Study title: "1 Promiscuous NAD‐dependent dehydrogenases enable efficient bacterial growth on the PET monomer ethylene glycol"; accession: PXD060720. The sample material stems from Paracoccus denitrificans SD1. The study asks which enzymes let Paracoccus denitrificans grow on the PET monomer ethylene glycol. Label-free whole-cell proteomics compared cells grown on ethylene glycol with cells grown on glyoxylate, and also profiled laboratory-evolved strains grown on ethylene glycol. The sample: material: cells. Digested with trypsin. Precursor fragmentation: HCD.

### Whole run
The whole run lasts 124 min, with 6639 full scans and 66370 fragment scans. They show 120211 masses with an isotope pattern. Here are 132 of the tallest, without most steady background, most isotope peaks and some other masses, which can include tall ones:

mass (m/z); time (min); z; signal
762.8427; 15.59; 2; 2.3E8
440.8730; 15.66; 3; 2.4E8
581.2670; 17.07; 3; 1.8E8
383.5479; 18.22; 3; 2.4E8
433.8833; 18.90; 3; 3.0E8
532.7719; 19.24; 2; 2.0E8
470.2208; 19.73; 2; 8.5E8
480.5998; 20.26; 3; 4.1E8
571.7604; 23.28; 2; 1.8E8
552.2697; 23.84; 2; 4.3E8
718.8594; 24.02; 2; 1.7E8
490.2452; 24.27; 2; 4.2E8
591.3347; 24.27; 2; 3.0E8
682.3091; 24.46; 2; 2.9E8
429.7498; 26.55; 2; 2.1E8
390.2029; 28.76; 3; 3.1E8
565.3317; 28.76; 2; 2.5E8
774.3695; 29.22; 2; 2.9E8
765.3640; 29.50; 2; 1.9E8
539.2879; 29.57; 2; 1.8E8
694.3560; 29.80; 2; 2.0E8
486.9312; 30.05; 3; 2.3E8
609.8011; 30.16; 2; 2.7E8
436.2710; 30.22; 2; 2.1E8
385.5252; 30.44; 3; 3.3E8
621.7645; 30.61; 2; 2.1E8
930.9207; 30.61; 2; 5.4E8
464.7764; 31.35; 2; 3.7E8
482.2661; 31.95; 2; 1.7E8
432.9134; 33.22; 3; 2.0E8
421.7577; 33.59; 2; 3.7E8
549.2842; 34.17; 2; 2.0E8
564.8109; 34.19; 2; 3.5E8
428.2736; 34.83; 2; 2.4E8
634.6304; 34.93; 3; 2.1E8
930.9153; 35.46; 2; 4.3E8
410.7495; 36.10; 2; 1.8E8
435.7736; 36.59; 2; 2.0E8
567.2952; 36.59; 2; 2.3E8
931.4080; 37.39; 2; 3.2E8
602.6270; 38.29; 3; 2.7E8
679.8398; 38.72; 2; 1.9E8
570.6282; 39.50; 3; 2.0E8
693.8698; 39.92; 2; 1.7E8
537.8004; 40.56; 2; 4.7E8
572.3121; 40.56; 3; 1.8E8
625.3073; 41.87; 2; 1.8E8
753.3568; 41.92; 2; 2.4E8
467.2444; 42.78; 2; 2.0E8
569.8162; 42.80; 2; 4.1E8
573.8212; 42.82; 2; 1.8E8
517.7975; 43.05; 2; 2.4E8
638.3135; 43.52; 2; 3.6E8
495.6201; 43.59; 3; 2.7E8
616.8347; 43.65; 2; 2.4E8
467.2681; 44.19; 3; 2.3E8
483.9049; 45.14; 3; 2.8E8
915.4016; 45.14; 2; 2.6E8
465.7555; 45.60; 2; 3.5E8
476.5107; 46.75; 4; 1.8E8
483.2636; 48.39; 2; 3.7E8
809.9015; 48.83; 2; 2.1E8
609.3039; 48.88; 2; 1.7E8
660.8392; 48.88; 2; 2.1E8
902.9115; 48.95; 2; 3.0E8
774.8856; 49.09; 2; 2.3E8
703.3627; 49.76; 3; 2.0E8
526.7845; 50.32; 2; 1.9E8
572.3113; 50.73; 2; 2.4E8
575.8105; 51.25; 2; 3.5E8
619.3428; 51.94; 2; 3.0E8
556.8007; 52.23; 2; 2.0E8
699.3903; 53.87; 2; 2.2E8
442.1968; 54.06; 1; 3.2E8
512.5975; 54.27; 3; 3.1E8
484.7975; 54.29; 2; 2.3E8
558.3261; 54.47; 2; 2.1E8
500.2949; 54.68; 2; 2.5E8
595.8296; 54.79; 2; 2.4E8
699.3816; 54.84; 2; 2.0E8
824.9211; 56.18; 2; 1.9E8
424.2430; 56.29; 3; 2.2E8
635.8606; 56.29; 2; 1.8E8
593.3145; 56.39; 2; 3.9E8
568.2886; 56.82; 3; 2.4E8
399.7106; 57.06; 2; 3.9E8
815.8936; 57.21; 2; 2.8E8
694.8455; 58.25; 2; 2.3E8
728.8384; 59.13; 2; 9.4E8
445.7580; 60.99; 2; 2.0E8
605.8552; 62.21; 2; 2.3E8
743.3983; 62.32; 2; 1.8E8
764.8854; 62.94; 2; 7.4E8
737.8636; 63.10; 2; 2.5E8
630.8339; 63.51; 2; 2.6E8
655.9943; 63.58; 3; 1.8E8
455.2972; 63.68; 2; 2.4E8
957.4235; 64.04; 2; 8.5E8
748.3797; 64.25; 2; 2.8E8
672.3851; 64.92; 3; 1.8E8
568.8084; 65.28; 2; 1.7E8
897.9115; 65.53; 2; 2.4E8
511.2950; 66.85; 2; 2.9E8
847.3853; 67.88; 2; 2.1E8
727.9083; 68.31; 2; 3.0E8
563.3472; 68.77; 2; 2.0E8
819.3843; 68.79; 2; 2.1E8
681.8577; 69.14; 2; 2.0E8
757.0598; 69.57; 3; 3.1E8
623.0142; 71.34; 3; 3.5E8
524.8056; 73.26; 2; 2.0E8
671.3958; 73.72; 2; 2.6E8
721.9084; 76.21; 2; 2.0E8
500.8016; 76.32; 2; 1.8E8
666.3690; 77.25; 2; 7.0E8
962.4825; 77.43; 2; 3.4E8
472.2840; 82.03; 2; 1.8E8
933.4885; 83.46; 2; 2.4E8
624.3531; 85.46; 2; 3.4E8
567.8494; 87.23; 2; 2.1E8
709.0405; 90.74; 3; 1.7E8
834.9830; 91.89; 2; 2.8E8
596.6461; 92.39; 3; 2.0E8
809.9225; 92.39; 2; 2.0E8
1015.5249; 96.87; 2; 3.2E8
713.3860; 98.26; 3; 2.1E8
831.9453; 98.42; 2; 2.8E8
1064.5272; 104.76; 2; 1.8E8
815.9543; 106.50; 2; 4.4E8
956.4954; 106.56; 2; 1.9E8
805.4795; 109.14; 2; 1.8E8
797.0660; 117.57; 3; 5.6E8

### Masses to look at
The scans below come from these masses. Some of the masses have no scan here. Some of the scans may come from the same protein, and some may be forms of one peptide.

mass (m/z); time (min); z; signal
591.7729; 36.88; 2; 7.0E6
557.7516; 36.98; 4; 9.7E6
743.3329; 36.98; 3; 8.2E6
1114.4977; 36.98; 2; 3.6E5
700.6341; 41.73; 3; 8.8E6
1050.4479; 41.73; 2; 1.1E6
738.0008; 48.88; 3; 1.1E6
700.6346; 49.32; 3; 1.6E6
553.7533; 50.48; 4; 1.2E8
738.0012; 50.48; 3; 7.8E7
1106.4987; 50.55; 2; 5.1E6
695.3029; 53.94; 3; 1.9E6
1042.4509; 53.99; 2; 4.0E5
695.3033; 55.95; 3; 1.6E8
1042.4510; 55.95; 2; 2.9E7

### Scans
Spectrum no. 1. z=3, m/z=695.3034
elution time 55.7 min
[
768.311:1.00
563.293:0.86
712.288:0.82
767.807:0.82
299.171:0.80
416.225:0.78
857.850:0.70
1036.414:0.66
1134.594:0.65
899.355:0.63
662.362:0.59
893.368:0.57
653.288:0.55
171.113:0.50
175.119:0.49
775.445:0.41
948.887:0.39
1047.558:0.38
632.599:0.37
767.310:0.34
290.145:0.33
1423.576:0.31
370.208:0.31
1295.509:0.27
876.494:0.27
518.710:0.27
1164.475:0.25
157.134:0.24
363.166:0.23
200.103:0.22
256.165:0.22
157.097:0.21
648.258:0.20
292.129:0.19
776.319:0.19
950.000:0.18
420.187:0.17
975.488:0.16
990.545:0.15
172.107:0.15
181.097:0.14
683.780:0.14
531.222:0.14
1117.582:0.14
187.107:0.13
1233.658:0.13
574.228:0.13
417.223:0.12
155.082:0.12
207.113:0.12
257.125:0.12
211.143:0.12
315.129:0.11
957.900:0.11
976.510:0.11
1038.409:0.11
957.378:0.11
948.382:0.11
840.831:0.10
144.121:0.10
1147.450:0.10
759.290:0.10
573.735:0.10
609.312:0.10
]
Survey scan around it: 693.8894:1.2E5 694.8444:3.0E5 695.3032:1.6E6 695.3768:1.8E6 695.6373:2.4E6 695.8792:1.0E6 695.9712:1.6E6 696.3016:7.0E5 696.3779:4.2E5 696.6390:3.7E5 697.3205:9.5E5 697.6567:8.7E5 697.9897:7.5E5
Top hit: GIQAYQGAMQHMDSFEDR
Probability correct: 99%
Protein: 3-hydroxy-D-aspartate aldolase (bhcC, A1B8Z1)
Peak annotations:
mz,ion
171.113,b2
172.107,internal QA-CO
175.119,y1
200.103,internal QA
257.125,internal QGA
290.145,y2
292.129,internal YQ
299.171,b3
363.166,internal QAY
370.208,b4
420.187,internal AYQG
518.710,y8^2+
573.735,y9-H2O^2+
574.228,y9-NH3^2+
648.258,y10^2+
653.288,y5
683.780,y11^2+
712.288,y12^2+
767.310,y13-H2O^2+
767.807,y13-NH3^2+
768.311,y6
776.319,y13^2+
857.850,y14^2+
893.368,y15^2+
899.355,y7
948.887,y16-NH3^2+
1036.414,y8
1147.450,y9-NH3
1164.475,y9
1295.509,y10
1423.576,y12
Looks chimeric with: GVVSGNTLVFPSGR (2+), giving b2 157.097, b3 256.165, y4 416.225, y5 563.293, y6 662.362, y7 775.445, y8 876.494, y10 1047.558, y11 1134.594, y12 1233.658

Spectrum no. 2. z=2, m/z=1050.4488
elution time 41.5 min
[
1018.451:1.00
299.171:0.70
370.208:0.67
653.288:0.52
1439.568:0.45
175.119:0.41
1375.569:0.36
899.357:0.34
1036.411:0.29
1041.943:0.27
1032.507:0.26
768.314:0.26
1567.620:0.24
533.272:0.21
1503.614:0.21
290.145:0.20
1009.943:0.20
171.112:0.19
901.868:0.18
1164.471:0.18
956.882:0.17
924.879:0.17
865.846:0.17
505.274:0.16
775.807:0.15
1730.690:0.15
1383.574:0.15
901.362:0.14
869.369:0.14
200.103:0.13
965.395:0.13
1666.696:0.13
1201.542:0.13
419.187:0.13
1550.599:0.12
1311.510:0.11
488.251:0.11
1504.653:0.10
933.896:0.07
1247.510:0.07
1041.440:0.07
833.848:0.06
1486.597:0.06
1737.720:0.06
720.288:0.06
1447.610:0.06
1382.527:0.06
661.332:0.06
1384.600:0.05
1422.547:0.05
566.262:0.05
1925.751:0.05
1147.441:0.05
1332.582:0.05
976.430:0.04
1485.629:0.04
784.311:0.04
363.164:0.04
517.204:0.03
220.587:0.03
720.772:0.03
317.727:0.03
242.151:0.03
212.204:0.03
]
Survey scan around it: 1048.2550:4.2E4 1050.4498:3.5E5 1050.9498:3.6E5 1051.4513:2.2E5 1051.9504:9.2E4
Against scan 1, this peptide measures about 15.99 Da heavier. Shared peaks include scan 1's b4, y1, y2, y5, y6, y7, y8 and y9. Shifted by that mass, divided by the ion's charge: that scan's y10 to 1311.510, y12 to 1439.568, y12^2+ to 720.288, y13^2+ to 784.311, y14^2+ to 865.846.
Top hit: GIQAYQGAM[+15.9949]QHMDSFEDR
Probability correct: 99%
Protein: 3-hydroxy-D-aspartate aldolase (bhcC, A1B8Z1)
Peak annotations:
mz,ion
171.112,b2
175.119,y1
200.103,internal QA
242.151,internal IQ
290.145,y2
299.171,b3
363.164,internal QAY
370.208,b4
419.187,y3
505.274,a5
533.272,b5
566.262,y4
653.288,y5
661.332,b6
720.288,y12^2+
768.314,y6
775.807,y13-NH3^2+
784.311,y13^2+
833.848,y14-CH4SO^2+
865.846,y14^2+
869.369,y15-CH4SO^2+
899.357,y7
901.362,y15^2+
901.868,y15^2+ 13C
956.882,y16-NH3^2+
965.395,y16^2+
1018.451,precursor-CH4SO^2+
1036.411,y8
1041.440,precursor-H2O^2+
1041.943,precursor-NH3^2+
1147.441,y9-NH3
1164.471,y9
1201.542,b11
1247.510,y10-CH4SO
1311.510,y10
1332.582,b12
1375.569,y12-CH4SO
1422.547,y12-NH3
1439.568,y12
1447.610,b13
1550.599,y13-NH3
1567.620,y13
1666.696,y14-CH4SO
1730.690,y14
1737.720,y15-CH4SO

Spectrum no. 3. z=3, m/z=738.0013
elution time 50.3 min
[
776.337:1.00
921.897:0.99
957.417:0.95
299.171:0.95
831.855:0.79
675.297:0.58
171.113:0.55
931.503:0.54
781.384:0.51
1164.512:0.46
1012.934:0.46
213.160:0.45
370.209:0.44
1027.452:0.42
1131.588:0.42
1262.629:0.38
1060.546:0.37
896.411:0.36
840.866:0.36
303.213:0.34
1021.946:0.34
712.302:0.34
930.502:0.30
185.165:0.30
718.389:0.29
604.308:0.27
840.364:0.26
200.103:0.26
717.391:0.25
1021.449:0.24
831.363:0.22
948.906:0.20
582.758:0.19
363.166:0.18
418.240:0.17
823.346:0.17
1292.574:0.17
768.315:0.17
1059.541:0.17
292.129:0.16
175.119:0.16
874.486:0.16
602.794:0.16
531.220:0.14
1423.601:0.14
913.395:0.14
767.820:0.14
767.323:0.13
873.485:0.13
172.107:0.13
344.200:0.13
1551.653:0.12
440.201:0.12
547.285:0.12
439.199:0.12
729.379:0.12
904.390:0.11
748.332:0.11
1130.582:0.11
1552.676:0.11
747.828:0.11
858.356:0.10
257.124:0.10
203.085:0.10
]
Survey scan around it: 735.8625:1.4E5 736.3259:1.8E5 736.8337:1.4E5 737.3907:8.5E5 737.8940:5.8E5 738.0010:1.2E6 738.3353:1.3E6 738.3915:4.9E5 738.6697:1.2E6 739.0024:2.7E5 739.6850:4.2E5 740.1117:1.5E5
Against scan 1, the neutral mass is about 128.09 Da heavier. Recurring here: scan 1's b2, b3 and b4. Shifted by that mass: scan 1's y1 to 303.213 (y2 here), y2 to 418.240 (y3 here), y5 to 781.384 (y6 here), y6 to 896.411 (y7 here), y7 to 1027.452 (y8 here).
Top hit: GIQAYQGAMQHMDSFEDRK
Probability correct: 99%
Protein: 3-hydroxy-D-aspartate aldolase (bhcC, A1B8Z1)
Peak annotations:
mz,ion
171.113,b2
172.107,internal QA-CO
200.103,internal QA
203.085,internal AM
257.124,internal QGA
292.129,internal YQ
299.171,b3
303.213,y2
363.166,internal QAY
370.209,b4
418.240,y3
547.285,y4
582.758,y9^2+
712.302,y11^2+
747.828,y12^2+
748.332,y12^2+ 13C
767.820,y13-NH3^2+
768.315,y13-NH3^2+ 13C
776.337,y13^2+
781.384,y6
831.363,y14-H2O^2+
831.855,y14-NH3^2+
840.364,y14^2+
840.866,y14^2+ 13C
896.411,y7
921.897,y15^2+
948.906,y16-NH3^2+
957.417,y16^2+
1012.934,y17-NH3^2+
1021.449,y17^2+
1021.946,y17^2+ 13C
1027.452,y8
1164.512,y9
1292.574,y10
1423.601,y11

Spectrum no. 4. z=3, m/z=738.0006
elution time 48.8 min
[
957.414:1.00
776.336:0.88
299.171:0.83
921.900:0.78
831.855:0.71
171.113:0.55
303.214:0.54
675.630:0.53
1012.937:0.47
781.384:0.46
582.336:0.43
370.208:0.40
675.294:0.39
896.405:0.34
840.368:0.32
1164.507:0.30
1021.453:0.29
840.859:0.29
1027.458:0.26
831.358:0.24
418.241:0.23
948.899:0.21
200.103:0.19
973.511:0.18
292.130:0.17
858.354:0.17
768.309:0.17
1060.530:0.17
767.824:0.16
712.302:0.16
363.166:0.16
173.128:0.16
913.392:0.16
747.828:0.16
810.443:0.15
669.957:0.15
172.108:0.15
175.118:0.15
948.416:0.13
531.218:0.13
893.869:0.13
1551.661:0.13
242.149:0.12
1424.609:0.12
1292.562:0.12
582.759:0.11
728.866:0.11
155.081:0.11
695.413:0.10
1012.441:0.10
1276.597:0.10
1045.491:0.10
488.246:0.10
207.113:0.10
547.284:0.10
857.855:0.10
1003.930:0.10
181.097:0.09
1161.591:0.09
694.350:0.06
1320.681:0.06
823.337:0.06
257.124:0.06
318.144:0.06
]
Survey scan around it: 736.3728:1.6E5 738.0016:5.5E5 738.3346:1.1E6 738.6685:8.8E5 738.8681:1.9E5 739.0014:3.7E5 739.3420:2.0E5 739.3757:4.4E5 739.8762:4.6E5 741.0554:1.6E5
Same precursor as scan 3. Recurring here: that scan's y10, y11^2+, y12^2+, y13^2+, y14^2+, y15^2+, y16^2+ and y17^2+.
Top hit: GIQAYQGAMQHMDSFEDRK
Probability correct: 99%
Protein: 3-hydroxy-D-aspartate aldolase (bhcC, A1B8Z1)
Peak annotations:
mz,ion
171.113,b2
172.108,internal QA-CO
200.103,internal QA
242.149,internal IQ
257.124,internal QGA
292.130,internal YQ
299.171,b3
303.214,y2
363.166,internal QAY
370.208,b4
418.241,y3
547.284,y4
582.759,y9^2+
694.350,y5
712.302,y11^2+
747.828,y12^2+
767.824,y13-NH3^2+
776.336,y13^2+
781.384,y6
831.358,y14-H2O^2+
831.855,y14-NH3^2+
840.368,y14^2+
896.405,y7
913.392,y15-NH3^2+
921.900,y15^2+
948.416,y16-H2O^2+
948.899,y16-NH3^2+
957.414,y16^2+
1012.441,y17-H2O^2+
1012.937,y17-NH3^2+
1021.453,y17^2+
1027.458,y8
1164.507,y9
1292.562,y10
1551.661,y13

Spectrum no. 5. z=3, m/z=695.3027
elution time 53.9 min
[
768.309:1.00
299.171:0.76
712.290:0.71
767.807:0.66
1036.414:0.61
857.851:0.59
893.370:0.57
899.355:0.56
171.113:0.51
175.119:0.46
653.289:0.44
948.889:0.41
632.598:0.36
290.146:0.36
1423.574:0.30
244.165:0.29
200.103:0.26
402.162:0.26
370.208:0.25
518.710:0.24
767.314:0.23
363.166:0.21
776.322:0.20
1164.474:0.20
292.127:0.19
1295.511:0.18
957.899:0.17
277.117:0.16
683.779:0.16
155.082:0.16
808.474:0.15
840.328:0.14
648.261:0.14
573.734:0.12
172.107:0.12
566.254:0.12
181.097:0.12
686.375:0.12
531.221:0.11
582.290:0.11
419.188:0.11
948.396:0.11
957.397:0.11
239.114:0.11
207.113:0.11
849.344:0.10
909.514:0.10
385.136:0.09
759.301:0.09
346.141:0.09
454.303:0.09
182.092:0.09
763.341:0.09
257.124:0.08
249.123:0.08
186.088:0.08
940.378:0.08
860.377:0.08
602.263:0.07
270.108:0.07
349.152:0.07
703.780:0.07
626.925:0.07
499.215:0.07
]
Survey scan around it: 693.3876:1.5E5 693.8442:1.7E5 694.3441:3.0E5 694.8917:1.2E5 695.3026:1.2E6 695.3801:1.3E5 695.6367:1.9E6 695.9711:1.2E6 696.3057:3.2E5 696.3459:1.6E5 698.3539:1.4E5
The same precursor as scan 1, but 2 min earlier. Recurring here: scan 1's y10, y10^2+, y11^2+, y12, y12^2+, y13^2+, y14^2+ and y15^2+.
Top hit: GIQAYQGAMQHMDSFEDR
Probability correct: 99%
Protein: 3-hydroxy-D-aspartate aldolase (bhcC, A1B8Z1)
Peak annotations:
mz,ion
171.113,b2
172.107,internal QA-CO
175.119,y1
186.088,internal QG
200.103,internal QA
249.123,internal FE-CO
257.124,internal QGA
277.117,internal FE
290.146,y2
292.127,internal YQ
299.171,b3
349.152,internal YQG
363.166,internal QAY
370.208,b4
402.162,y3-NH3
419.188,y3
518.710,y8^2+
566.254,y4
573.734,y9-H2O^2+
648.261,y10^2+
653.289,y5
683.779,y11^2+
703.780,y12-NH3^2+
712.290,y12^2+
767.314,y13-H2O^2+
767.807,y13-NH3^2+
768.309,y6
776.322,y13^2+
849.344,y14-NH3^2+
857.851,y14^2+
893.370,y15^2+
899.355,y7
948.396,y16-H2O^2+
948.889,y16-NH3^2+
957.397,y16^2+
957.899,y16^2+ 13C
1036.414,y8
1164.474,y9
1295.511,y10
1423.574,y12
Looks chimeric with: LETHTPAWPLPK (2+), giving y2 244.165, y4 454.303, b5 582.290, y7 808.474, y8 909.514

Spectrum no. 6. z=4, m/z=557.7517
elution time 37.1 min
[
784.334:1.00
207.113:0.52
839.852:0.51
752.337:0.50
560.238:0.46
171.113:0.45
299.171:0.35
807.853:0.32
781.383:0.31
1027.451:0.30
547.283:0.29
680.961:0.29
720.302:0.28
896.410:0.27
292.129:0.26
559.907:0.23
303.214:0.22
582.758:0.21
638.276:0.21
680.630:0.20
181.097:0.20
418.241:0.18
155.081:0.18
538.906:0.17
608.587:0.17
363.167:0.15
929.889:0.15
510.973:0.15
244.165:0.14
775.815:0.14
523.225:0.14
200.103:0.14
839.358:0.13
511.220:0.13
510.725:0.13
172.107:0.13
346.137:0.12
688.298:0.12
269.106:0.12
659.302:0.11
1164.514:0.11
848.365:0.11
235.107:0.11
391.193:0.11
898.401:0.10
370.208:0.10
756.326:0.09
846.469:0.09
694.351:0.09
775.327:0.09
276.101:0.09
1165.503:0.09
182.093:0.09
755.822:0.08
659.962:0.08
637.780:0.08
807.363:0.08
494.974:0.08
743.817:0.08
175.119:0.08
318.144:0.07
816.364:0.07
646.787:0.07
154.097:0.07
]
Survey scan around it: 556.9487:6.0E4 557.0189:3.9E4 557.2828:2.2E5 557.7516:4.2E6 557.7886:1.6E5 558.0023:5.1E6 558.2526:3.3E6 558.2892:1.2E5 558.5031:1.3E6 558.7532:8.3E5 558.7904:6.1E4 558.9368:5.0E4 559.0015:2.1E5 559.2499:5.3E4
Compared with scan 3, the neutral mass is about 16.00 Da heavier. Recurring here: scan 3's y2, y3, y4, y6, y7, y8, y9 and y9^2+. Moved by the same mass, divided by the ion's charge: scan 3's y11^2+ to 720.302, y12^2+ to 755.822, y13^2+ to 784.334, y14^2+ to 848.365, y15^2+ to 929.889.
Top hit: GIQAYQGAM[+15.9949]QHMDSFEDRK
Probability correct: 99%
Protein: 3-hydroxy-D-aspartate aldolase (bhcC, A1B8Z1)
Peak annotations:
mz,ion
171.113,b2
172.107,internal QA-CO
200.103,internal QA
207.113,internal AY-CO
235.107,internal AY
269.106,internal HM
276.101,internal M[+15.9949]Q
292.129,internal YQ
299.171,b3
303.214,y2
363.167,internal QAY
370.208,b4
391.193,y6^2+
418.241,y3
523.225,y13^3+
547.283,y4
582.758,y9^2+
637.780,y10-H2O^2+
638.276,y10-NH3^2+
646.787,y10^2+
694.351,y5
720.302,y11^2+
752.337,y13-CH4SO^2+
755.822,y12^2+
756.326,y12^2+ 13C
775.327,y13-H2O^2+
775.815,y13-NH3^2+
781.383,y6
784.334,y13^2+
816.364,y14-CH4SO^2+
839.358,y14-H2O^2+
839.852,y14-NH3^2+
848.365,y14^2+
896.410,y7
929.889,y15^2+
1027.451,y8
1164.514,y9

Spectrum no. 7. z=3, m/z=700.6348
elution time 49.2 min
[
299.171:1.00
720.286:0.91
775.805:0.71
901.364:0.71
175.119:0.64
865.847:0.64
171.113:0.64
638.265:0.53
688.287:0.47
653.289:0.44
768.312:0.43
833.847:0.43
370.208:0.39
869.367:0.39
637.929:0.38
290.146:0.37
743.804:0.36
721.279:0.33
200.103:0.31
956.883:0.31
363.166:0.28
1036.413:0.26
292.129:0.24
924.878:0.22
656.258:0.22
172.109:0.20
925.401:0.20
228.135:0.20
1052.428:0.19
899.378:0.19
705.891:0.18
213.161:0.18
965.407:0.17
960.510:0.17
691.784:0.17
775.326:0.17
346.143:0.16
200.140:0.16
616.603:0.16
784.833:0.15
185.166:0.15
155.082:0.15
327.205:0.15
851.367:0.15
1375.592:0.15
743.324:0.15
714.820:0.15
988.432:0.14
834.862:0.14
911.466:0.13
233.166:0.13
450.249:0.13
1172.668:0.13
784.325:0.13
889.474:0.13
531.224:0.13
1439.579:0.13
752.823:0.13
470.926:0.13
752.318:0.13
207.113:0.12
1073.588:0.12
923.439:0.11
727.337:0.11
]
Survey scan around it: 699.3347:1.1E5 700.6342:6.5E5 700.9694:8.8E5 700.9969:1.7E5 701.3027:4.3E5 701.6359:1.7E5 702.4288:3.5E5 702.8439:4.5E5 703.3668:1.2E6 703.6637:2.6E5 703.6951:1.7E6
The same neutral mass as scan 2, in a different charge state, but 8 min later. Recurring here: that scan's y5, y6, y8, y12, y12^2+, y13^2+, y14^2+ and y15^2+.
Top hit: GIQAYQGAM[+15.9949]QHMDSFEDR
Probability correct: 80%
Alternative assignments: GIQAYQGAMQHM[+15.9949]DSFEDR (prob. 15%)
Protein: 3-hydroxy-D-aspartate aldolase (bhcC, A1B8Z1)
Peak annotations (top candidate):
mz,ion
171.113,b2
172.109,internal QA-CO
175.119,y1
200.103,internal QA
290.146,y2
292.129,internal YQ
299.171,b3
363.166,internal QAY
370.208,b4
653.289,y5
656.258,y10^2+
688.287,y12-CH4SO^2+
691.784,y11^2+
720.286,y12^2+
752.318,y13-CH4SO^2+
752.823,y13-CH4SO^2+ 13C
768.312,y6
775.805,y13-NH3^2+
784.325,y13^2+
784.833,y13^2+ 13C
833.847,y14-CH4SO^2+
865.847,y14^2+
869.367,y15-CH4SO^2+
901.364,y15^2+
956.883,y16-NH3^2+
1036.413,y8
1439.579,y12

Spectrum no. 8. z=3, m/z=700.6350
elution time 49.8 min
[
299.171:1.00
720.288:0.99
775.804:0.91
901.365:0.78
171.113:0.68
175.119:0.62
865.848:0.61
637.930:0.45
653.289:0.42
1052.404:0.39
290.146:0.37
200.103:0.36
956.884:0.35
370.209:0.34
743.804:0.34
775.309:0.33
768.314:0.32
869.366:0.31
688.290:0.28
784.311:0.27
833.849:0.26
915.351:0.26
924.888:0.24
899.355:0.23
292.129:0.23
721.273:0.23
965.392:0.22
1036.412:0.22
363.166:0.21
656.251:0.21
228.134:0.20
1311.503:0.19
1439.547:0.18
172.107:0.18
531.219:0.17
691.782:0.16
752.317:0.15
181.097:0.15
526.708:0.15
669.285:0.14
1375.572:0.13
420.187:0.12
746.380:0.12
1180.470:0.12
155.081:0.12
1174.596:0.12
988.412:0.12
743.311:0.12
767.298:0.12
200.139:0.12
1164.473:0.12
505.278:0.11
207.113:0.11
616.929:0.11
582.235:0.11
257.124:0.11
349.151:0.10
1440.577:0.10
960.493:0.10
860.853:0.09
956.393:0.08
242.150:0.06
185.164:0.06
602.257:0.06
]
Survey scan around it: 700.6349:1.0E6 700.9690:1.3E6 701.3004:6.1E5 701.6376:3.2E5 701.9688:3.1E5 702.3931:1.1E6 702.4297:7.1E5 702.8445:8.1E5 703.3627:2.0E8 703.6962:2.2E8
The same neutral mass as scan 2, at another charge, but 8 min later. A modification may sit on another residue here, which would move the fragments between the two sites. The peaks in common include that scan's y5, y6, y10, y12^2+, y13^2+, y14^2+, y15^2+ and y16^2+.
Top hit: GIQAYQGAMQHM[+15.9949]DSFEDR
Probability correct: 95%
Protein: 3-hydroxy-D-aspartate aldolase (bhcC, A1B8Z1)
Peak annotations:
mz,ion
171.113,b2
172.107,internal QA-CO
175.119,y1
200.103,internal QA
242.150,internal IQ
257.124,internal QGA
290.146,y2
292.129,internal YQ
299.171,b3
349.151,internal YQG
363.166,internal QAY
370.209,b4
420.187,internal AYQG
526.708,y8^2+
653.289,y5
656.251,y10^2+
688.290,y12-CH4SO^2+
691.782,y11^2+
720.288,y12^2+
752.317,y13-CH4SO^2+
768.314,y6
775.309,y13-H2O^2+
775.804,y13-NH3^2+
784.311,y13^2+
833.849,y14-CH4SO^2+
865.848,y14^2+
869.366,y15-CH4SO^2+
901.365,y15^2+
915.351,y7
956.393,y16-H2O^2+
956.884,y16-NH3^2+
965.392,y16^2+
988.412,y8-CH4SO
1052.404,y8
1180.470,y9
1311.503,y10
1375.572,y12-CH4SO

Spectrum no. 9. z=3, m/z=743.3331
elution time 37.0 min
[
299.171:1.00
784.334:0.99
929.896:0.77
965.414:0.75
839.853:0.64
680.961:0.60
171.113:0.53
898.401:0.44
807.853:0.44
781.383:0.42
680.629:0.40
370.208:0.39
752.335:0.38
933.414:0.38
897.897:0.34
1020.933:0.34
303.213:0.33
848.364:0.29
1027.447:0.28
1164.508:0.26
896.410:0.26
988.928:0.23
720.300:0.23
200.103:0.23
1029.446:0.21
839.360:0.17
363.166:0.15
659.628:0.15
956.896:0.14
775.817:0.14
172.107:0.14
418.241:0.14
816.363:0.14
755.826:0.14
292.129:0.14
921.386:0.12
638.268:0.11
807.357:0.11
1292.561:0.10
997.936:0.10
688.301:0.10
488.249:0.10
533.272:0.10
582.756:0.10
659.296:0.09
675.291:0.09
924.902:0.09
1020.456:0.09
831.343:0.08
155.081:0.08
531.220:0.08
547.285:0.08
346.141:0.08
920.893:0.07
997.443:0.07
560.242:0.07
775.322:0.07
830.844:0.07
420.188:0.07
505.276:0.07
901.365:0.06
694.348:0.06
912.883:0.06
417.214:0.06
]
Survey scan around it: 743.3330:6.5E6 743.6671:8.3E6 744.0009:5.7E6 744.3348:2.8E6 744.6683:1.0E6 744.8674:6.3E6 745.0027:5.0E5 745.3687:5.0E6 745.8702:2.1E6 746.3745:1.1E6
Same neutral mass as scan 6, in a different charge state and at about the same time. Shared peaks include that scan's y8, y9, y9^2+, y11^2+, y12^2+, y13^2+, y14^2+ and y15^2+.
Top hit: GIQAYQGAM[+15.9949]QHMDSFEDRK
Probability correct: 99%
Protein: 3-hydroxy-D-aspartate aldolase (bhcC, A1B8Z1)
Peak annotations:
mz,ion
171.113,b2
172.107,internal QA-CO
200.103,internal QA
292.129,internal YQ
299.171,b3
303.213,y2
363.166,internal QAY
370.208,b4
418.241,y3
420.188,internal AYQG
505.276,a5
533.272,b5
547.285,y4
582.756,y9^2+
638.268,y10-NH3^2+
688.301,y11-CH4SO^2+
694.348,y5
720.300,y11^2+
752.335,y13-CH4SO^2+
755.826,y12^2+
775.322,y13-H2O^2+
775.817,y13-NH3^2+
781.383,y6
784.334,y13^2+
816.363,y14-CH4SO^2+
839.360,y14-H2O^2+
839.853,y14-NH3^2+
848.364,y14^2+
896.410,y7
897.897,y15-CH4SO^2+
898.401,y15-CH4SO^2+ 13C
920.893,y15-H2O^2+
921.386,y15-NH3^2+
929.896,y15^2+
933.414,y16-CH4SO^2+
956.896,y16-NH3^2+
965.414,y16^2+
997.443,y17-CH4SO^2+
1020.933,y17-NH3^2+
1027.447,y8
1029.446,y17^2+
1164.508,y9
1292.561,y10

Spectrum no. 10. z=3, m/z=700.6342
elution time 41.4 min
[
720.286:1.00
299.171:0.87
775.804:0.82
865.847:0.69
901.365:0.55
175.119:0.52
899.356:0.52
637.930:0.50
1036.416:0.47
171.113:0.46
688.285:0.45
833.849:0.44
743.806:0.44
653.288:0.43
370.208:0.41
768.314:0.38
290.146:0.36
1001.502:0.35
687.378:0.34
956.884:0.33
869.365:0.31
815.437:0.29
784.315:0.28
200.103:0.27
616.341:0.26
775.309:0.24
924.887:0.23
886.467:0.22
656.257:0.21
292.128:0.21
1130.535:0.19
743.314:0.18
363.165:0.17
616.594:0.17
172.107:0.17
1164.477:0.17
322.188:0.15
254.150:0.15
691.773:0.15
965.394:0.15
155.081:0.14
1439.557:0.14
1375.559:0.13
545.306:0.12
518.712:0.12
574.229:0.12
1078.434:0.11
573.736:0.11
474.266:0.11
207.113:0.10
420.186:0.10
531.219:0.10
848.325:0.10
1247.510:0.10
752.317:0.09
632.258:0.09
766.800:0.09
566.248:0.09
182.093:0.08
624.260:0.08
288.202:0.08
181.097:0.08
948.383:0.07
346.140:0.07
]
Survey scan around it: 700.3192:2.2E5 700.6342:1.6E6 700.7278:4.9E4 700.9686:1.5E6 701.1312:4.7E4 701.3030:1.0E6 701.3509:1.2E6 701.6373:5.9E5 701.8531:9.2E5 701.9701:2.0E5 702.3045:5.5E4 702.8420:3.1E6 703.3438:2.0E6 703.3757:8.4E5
The same neutral mass as scan 2, in a different charge state and at about the same time. The peaks in common include scan 2's y8, y9, y12, y12^2+, y13^2+, y14^2+, y15^2+ and y16^2+.
Top hit: GIQAYQGAM[+15.9949]QHMDSFEDR
Probability correct: 99%
Protein: 3-hydroxy-D-aspartate aldolase (bhcC, A1B8Z1)
Peak annotations:
mz,ion
171.113,b2
172.107,internal QA-CO
175.119,y1
200.103,internal QA
290.146,y2
292.128,internal YQ
299.171,b3
363.165,internal QAY
370.208,b4
420.186,internal AYQG
518.712,y8^2+
573.736,y9-H2O^2+
574.229,y9-NH3^2+
624.260,y10-CH4SO^2+
653.288,y5
656.257,y10^2+
688.285,y12-CH4SO^2+
691.773,y11^2+
720.286,y12^2+
752.317,y13-CH4SO^2+
768.314,y6
775.309,y13-H2O^2+
775.804,y13-NH3^2+
784.315,y13^2+
833.849,y14-CH4SO^2+
865.847,y14^2+
869.365,y15-CH4SO^2+
899.356,y7
901.365,y15^2+
956.884,y16-NH3^2+
965.394,y16^2+
1036.416,y8
1164.477,y9
1247.510,y10-CH4SO
1375.559,y12-CH4SO
1439.557,y12
Looks chimeric with: GTLEDAQAAAGEIR (2+), giving y2 288.202, y4 474.266, y5 545.306, y6 616.341, y7 687.378, y8 815.437, y9 886.467, y10 1001.502, y11 1130.535

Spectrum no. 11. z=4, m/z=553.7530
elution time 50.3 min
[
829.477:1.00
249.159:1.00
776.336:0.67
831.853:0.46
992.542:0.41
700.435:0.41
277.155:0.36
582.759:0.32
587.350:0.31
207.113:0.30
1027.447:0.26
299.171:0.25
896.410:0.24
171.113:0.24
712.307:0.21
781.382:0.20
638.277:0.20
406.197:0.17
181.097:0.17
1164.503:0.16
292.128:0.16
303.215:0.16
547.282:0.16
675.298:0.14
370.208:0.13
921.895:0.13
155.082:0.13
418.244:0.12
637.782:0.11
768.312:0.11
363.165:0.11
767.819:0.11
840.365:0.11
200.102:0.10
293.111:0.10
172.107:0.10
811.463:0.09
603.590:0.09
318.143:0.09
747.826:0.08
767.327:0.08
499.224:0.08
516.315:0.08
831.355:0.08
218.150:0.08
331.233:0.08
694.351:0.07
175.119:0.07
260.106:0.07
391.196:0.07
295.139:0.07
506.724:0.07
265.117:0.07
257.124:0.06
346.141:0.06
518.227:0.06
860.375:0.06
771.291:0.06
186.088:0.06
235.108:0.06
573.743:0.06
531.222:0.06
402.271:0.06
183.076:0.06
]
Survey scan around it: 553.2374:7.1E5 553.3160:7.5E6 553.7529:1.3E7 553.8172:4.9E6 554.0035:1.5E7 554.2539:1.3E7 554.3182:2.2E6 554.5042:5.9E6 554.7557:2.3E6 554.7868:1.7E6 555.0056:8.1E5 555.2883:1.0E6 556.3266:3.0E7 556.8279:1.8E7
The same neutral mass as scan 3, at another charge and at about the same time. Recurring here: that scan's y8, y9, y9^2+, y11^2+, y12^2+, y13^2+, y14^2+ and y15^2+.
Top hit: GIQAYQGAMQHMDSFEDRK
Probability correct: 99%
Protein: 3-hydroxy-D-aspartate aldolase (bhcC, A1B8Z1)
Peak annotations:
mz,ion
171.113,b2
172.107,internal QA-CO
186.088,internal QG
200.102,internal QA
207.113,internal AY-CO
235.108,internal AY
257.124,internal QGA
260.106,internal MQ
292.128,internal YQ
299.171,b3
303.215,y2
363.165,internal QAY
370.208,b4
391.196,y6^2+
418.244,y3
547.282,y4
582.759,y9^2+
637.782,y10-H2O^2+
638.277,y10-NH3^2+
694.351,y5
712.307,y11^2+
747.826,y12^2+
767.327,y13-H2O^2+
767.819,y13-NH3^2+
776.336,y13^2+
781.382,y6
831.355,y14-H2O^2+
831.853,y14-NH3^2+
840.365,y14^2+
896.410,y7
921.895,y15^2+
1027.447,y8
1164.503,y9

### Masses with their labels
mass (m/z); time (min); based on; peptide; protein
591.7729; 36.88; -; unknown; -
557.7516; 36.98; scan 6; GIQAYQGAM[+15.9949]QHMDSFEDRK; bhcC
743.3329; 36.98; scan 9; GIQAYQGAM[+15.9949]QHMDSFEDRK; bhcC
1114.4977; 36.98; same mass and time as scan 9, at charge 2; GIQAYQGAM[+15.9949]QHMDSFEDRK; bhcC
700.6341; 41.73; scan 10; GIQAYQGAM[+15.9949]QHMDSFEDR; bhcC
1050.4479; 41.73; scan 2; GIQAYQGAM[+15.9949]QHMDSFEDR; bhcC
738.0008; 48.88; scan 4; GIQAYQGAMQHMDSFEDRK; bhcC
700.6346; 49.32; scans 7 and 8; GIQAYQGAMQHM[+15.9949]DSFEDR; bhcC
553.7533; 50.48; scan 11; GIQAYQGAMQHMDSFEDRK; bhcC
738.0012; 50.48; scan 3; GIQAYQGAMQHMDSFEDRK; bhcC
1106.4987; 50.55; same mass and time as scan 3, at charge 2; GIQAYQGAMQHMDSFEDRK; bhcC
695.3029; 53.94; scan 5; GIQAYQGAMQHMDSFEDR; bhcC
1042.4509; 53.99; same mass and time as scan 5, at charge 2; GIQAYQGAMQHMDSFEDR; bhcC
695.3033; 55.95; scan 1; GIQAYQGAMQHMDSFEDR; bhcC
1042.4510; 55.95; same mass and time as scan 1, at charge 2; GIQAYQGAMQHMDSFEDR; bhcC

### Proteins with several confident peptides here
- Scans 1, 2, 3, 4, 5, 6, 7, 8, 9, 10 and 11: 2 peptides of 3-hydroxy-D-aspartate aldolase (bhcC, A1B8Z1). These scans cover residues 188-206 of its 387 residues.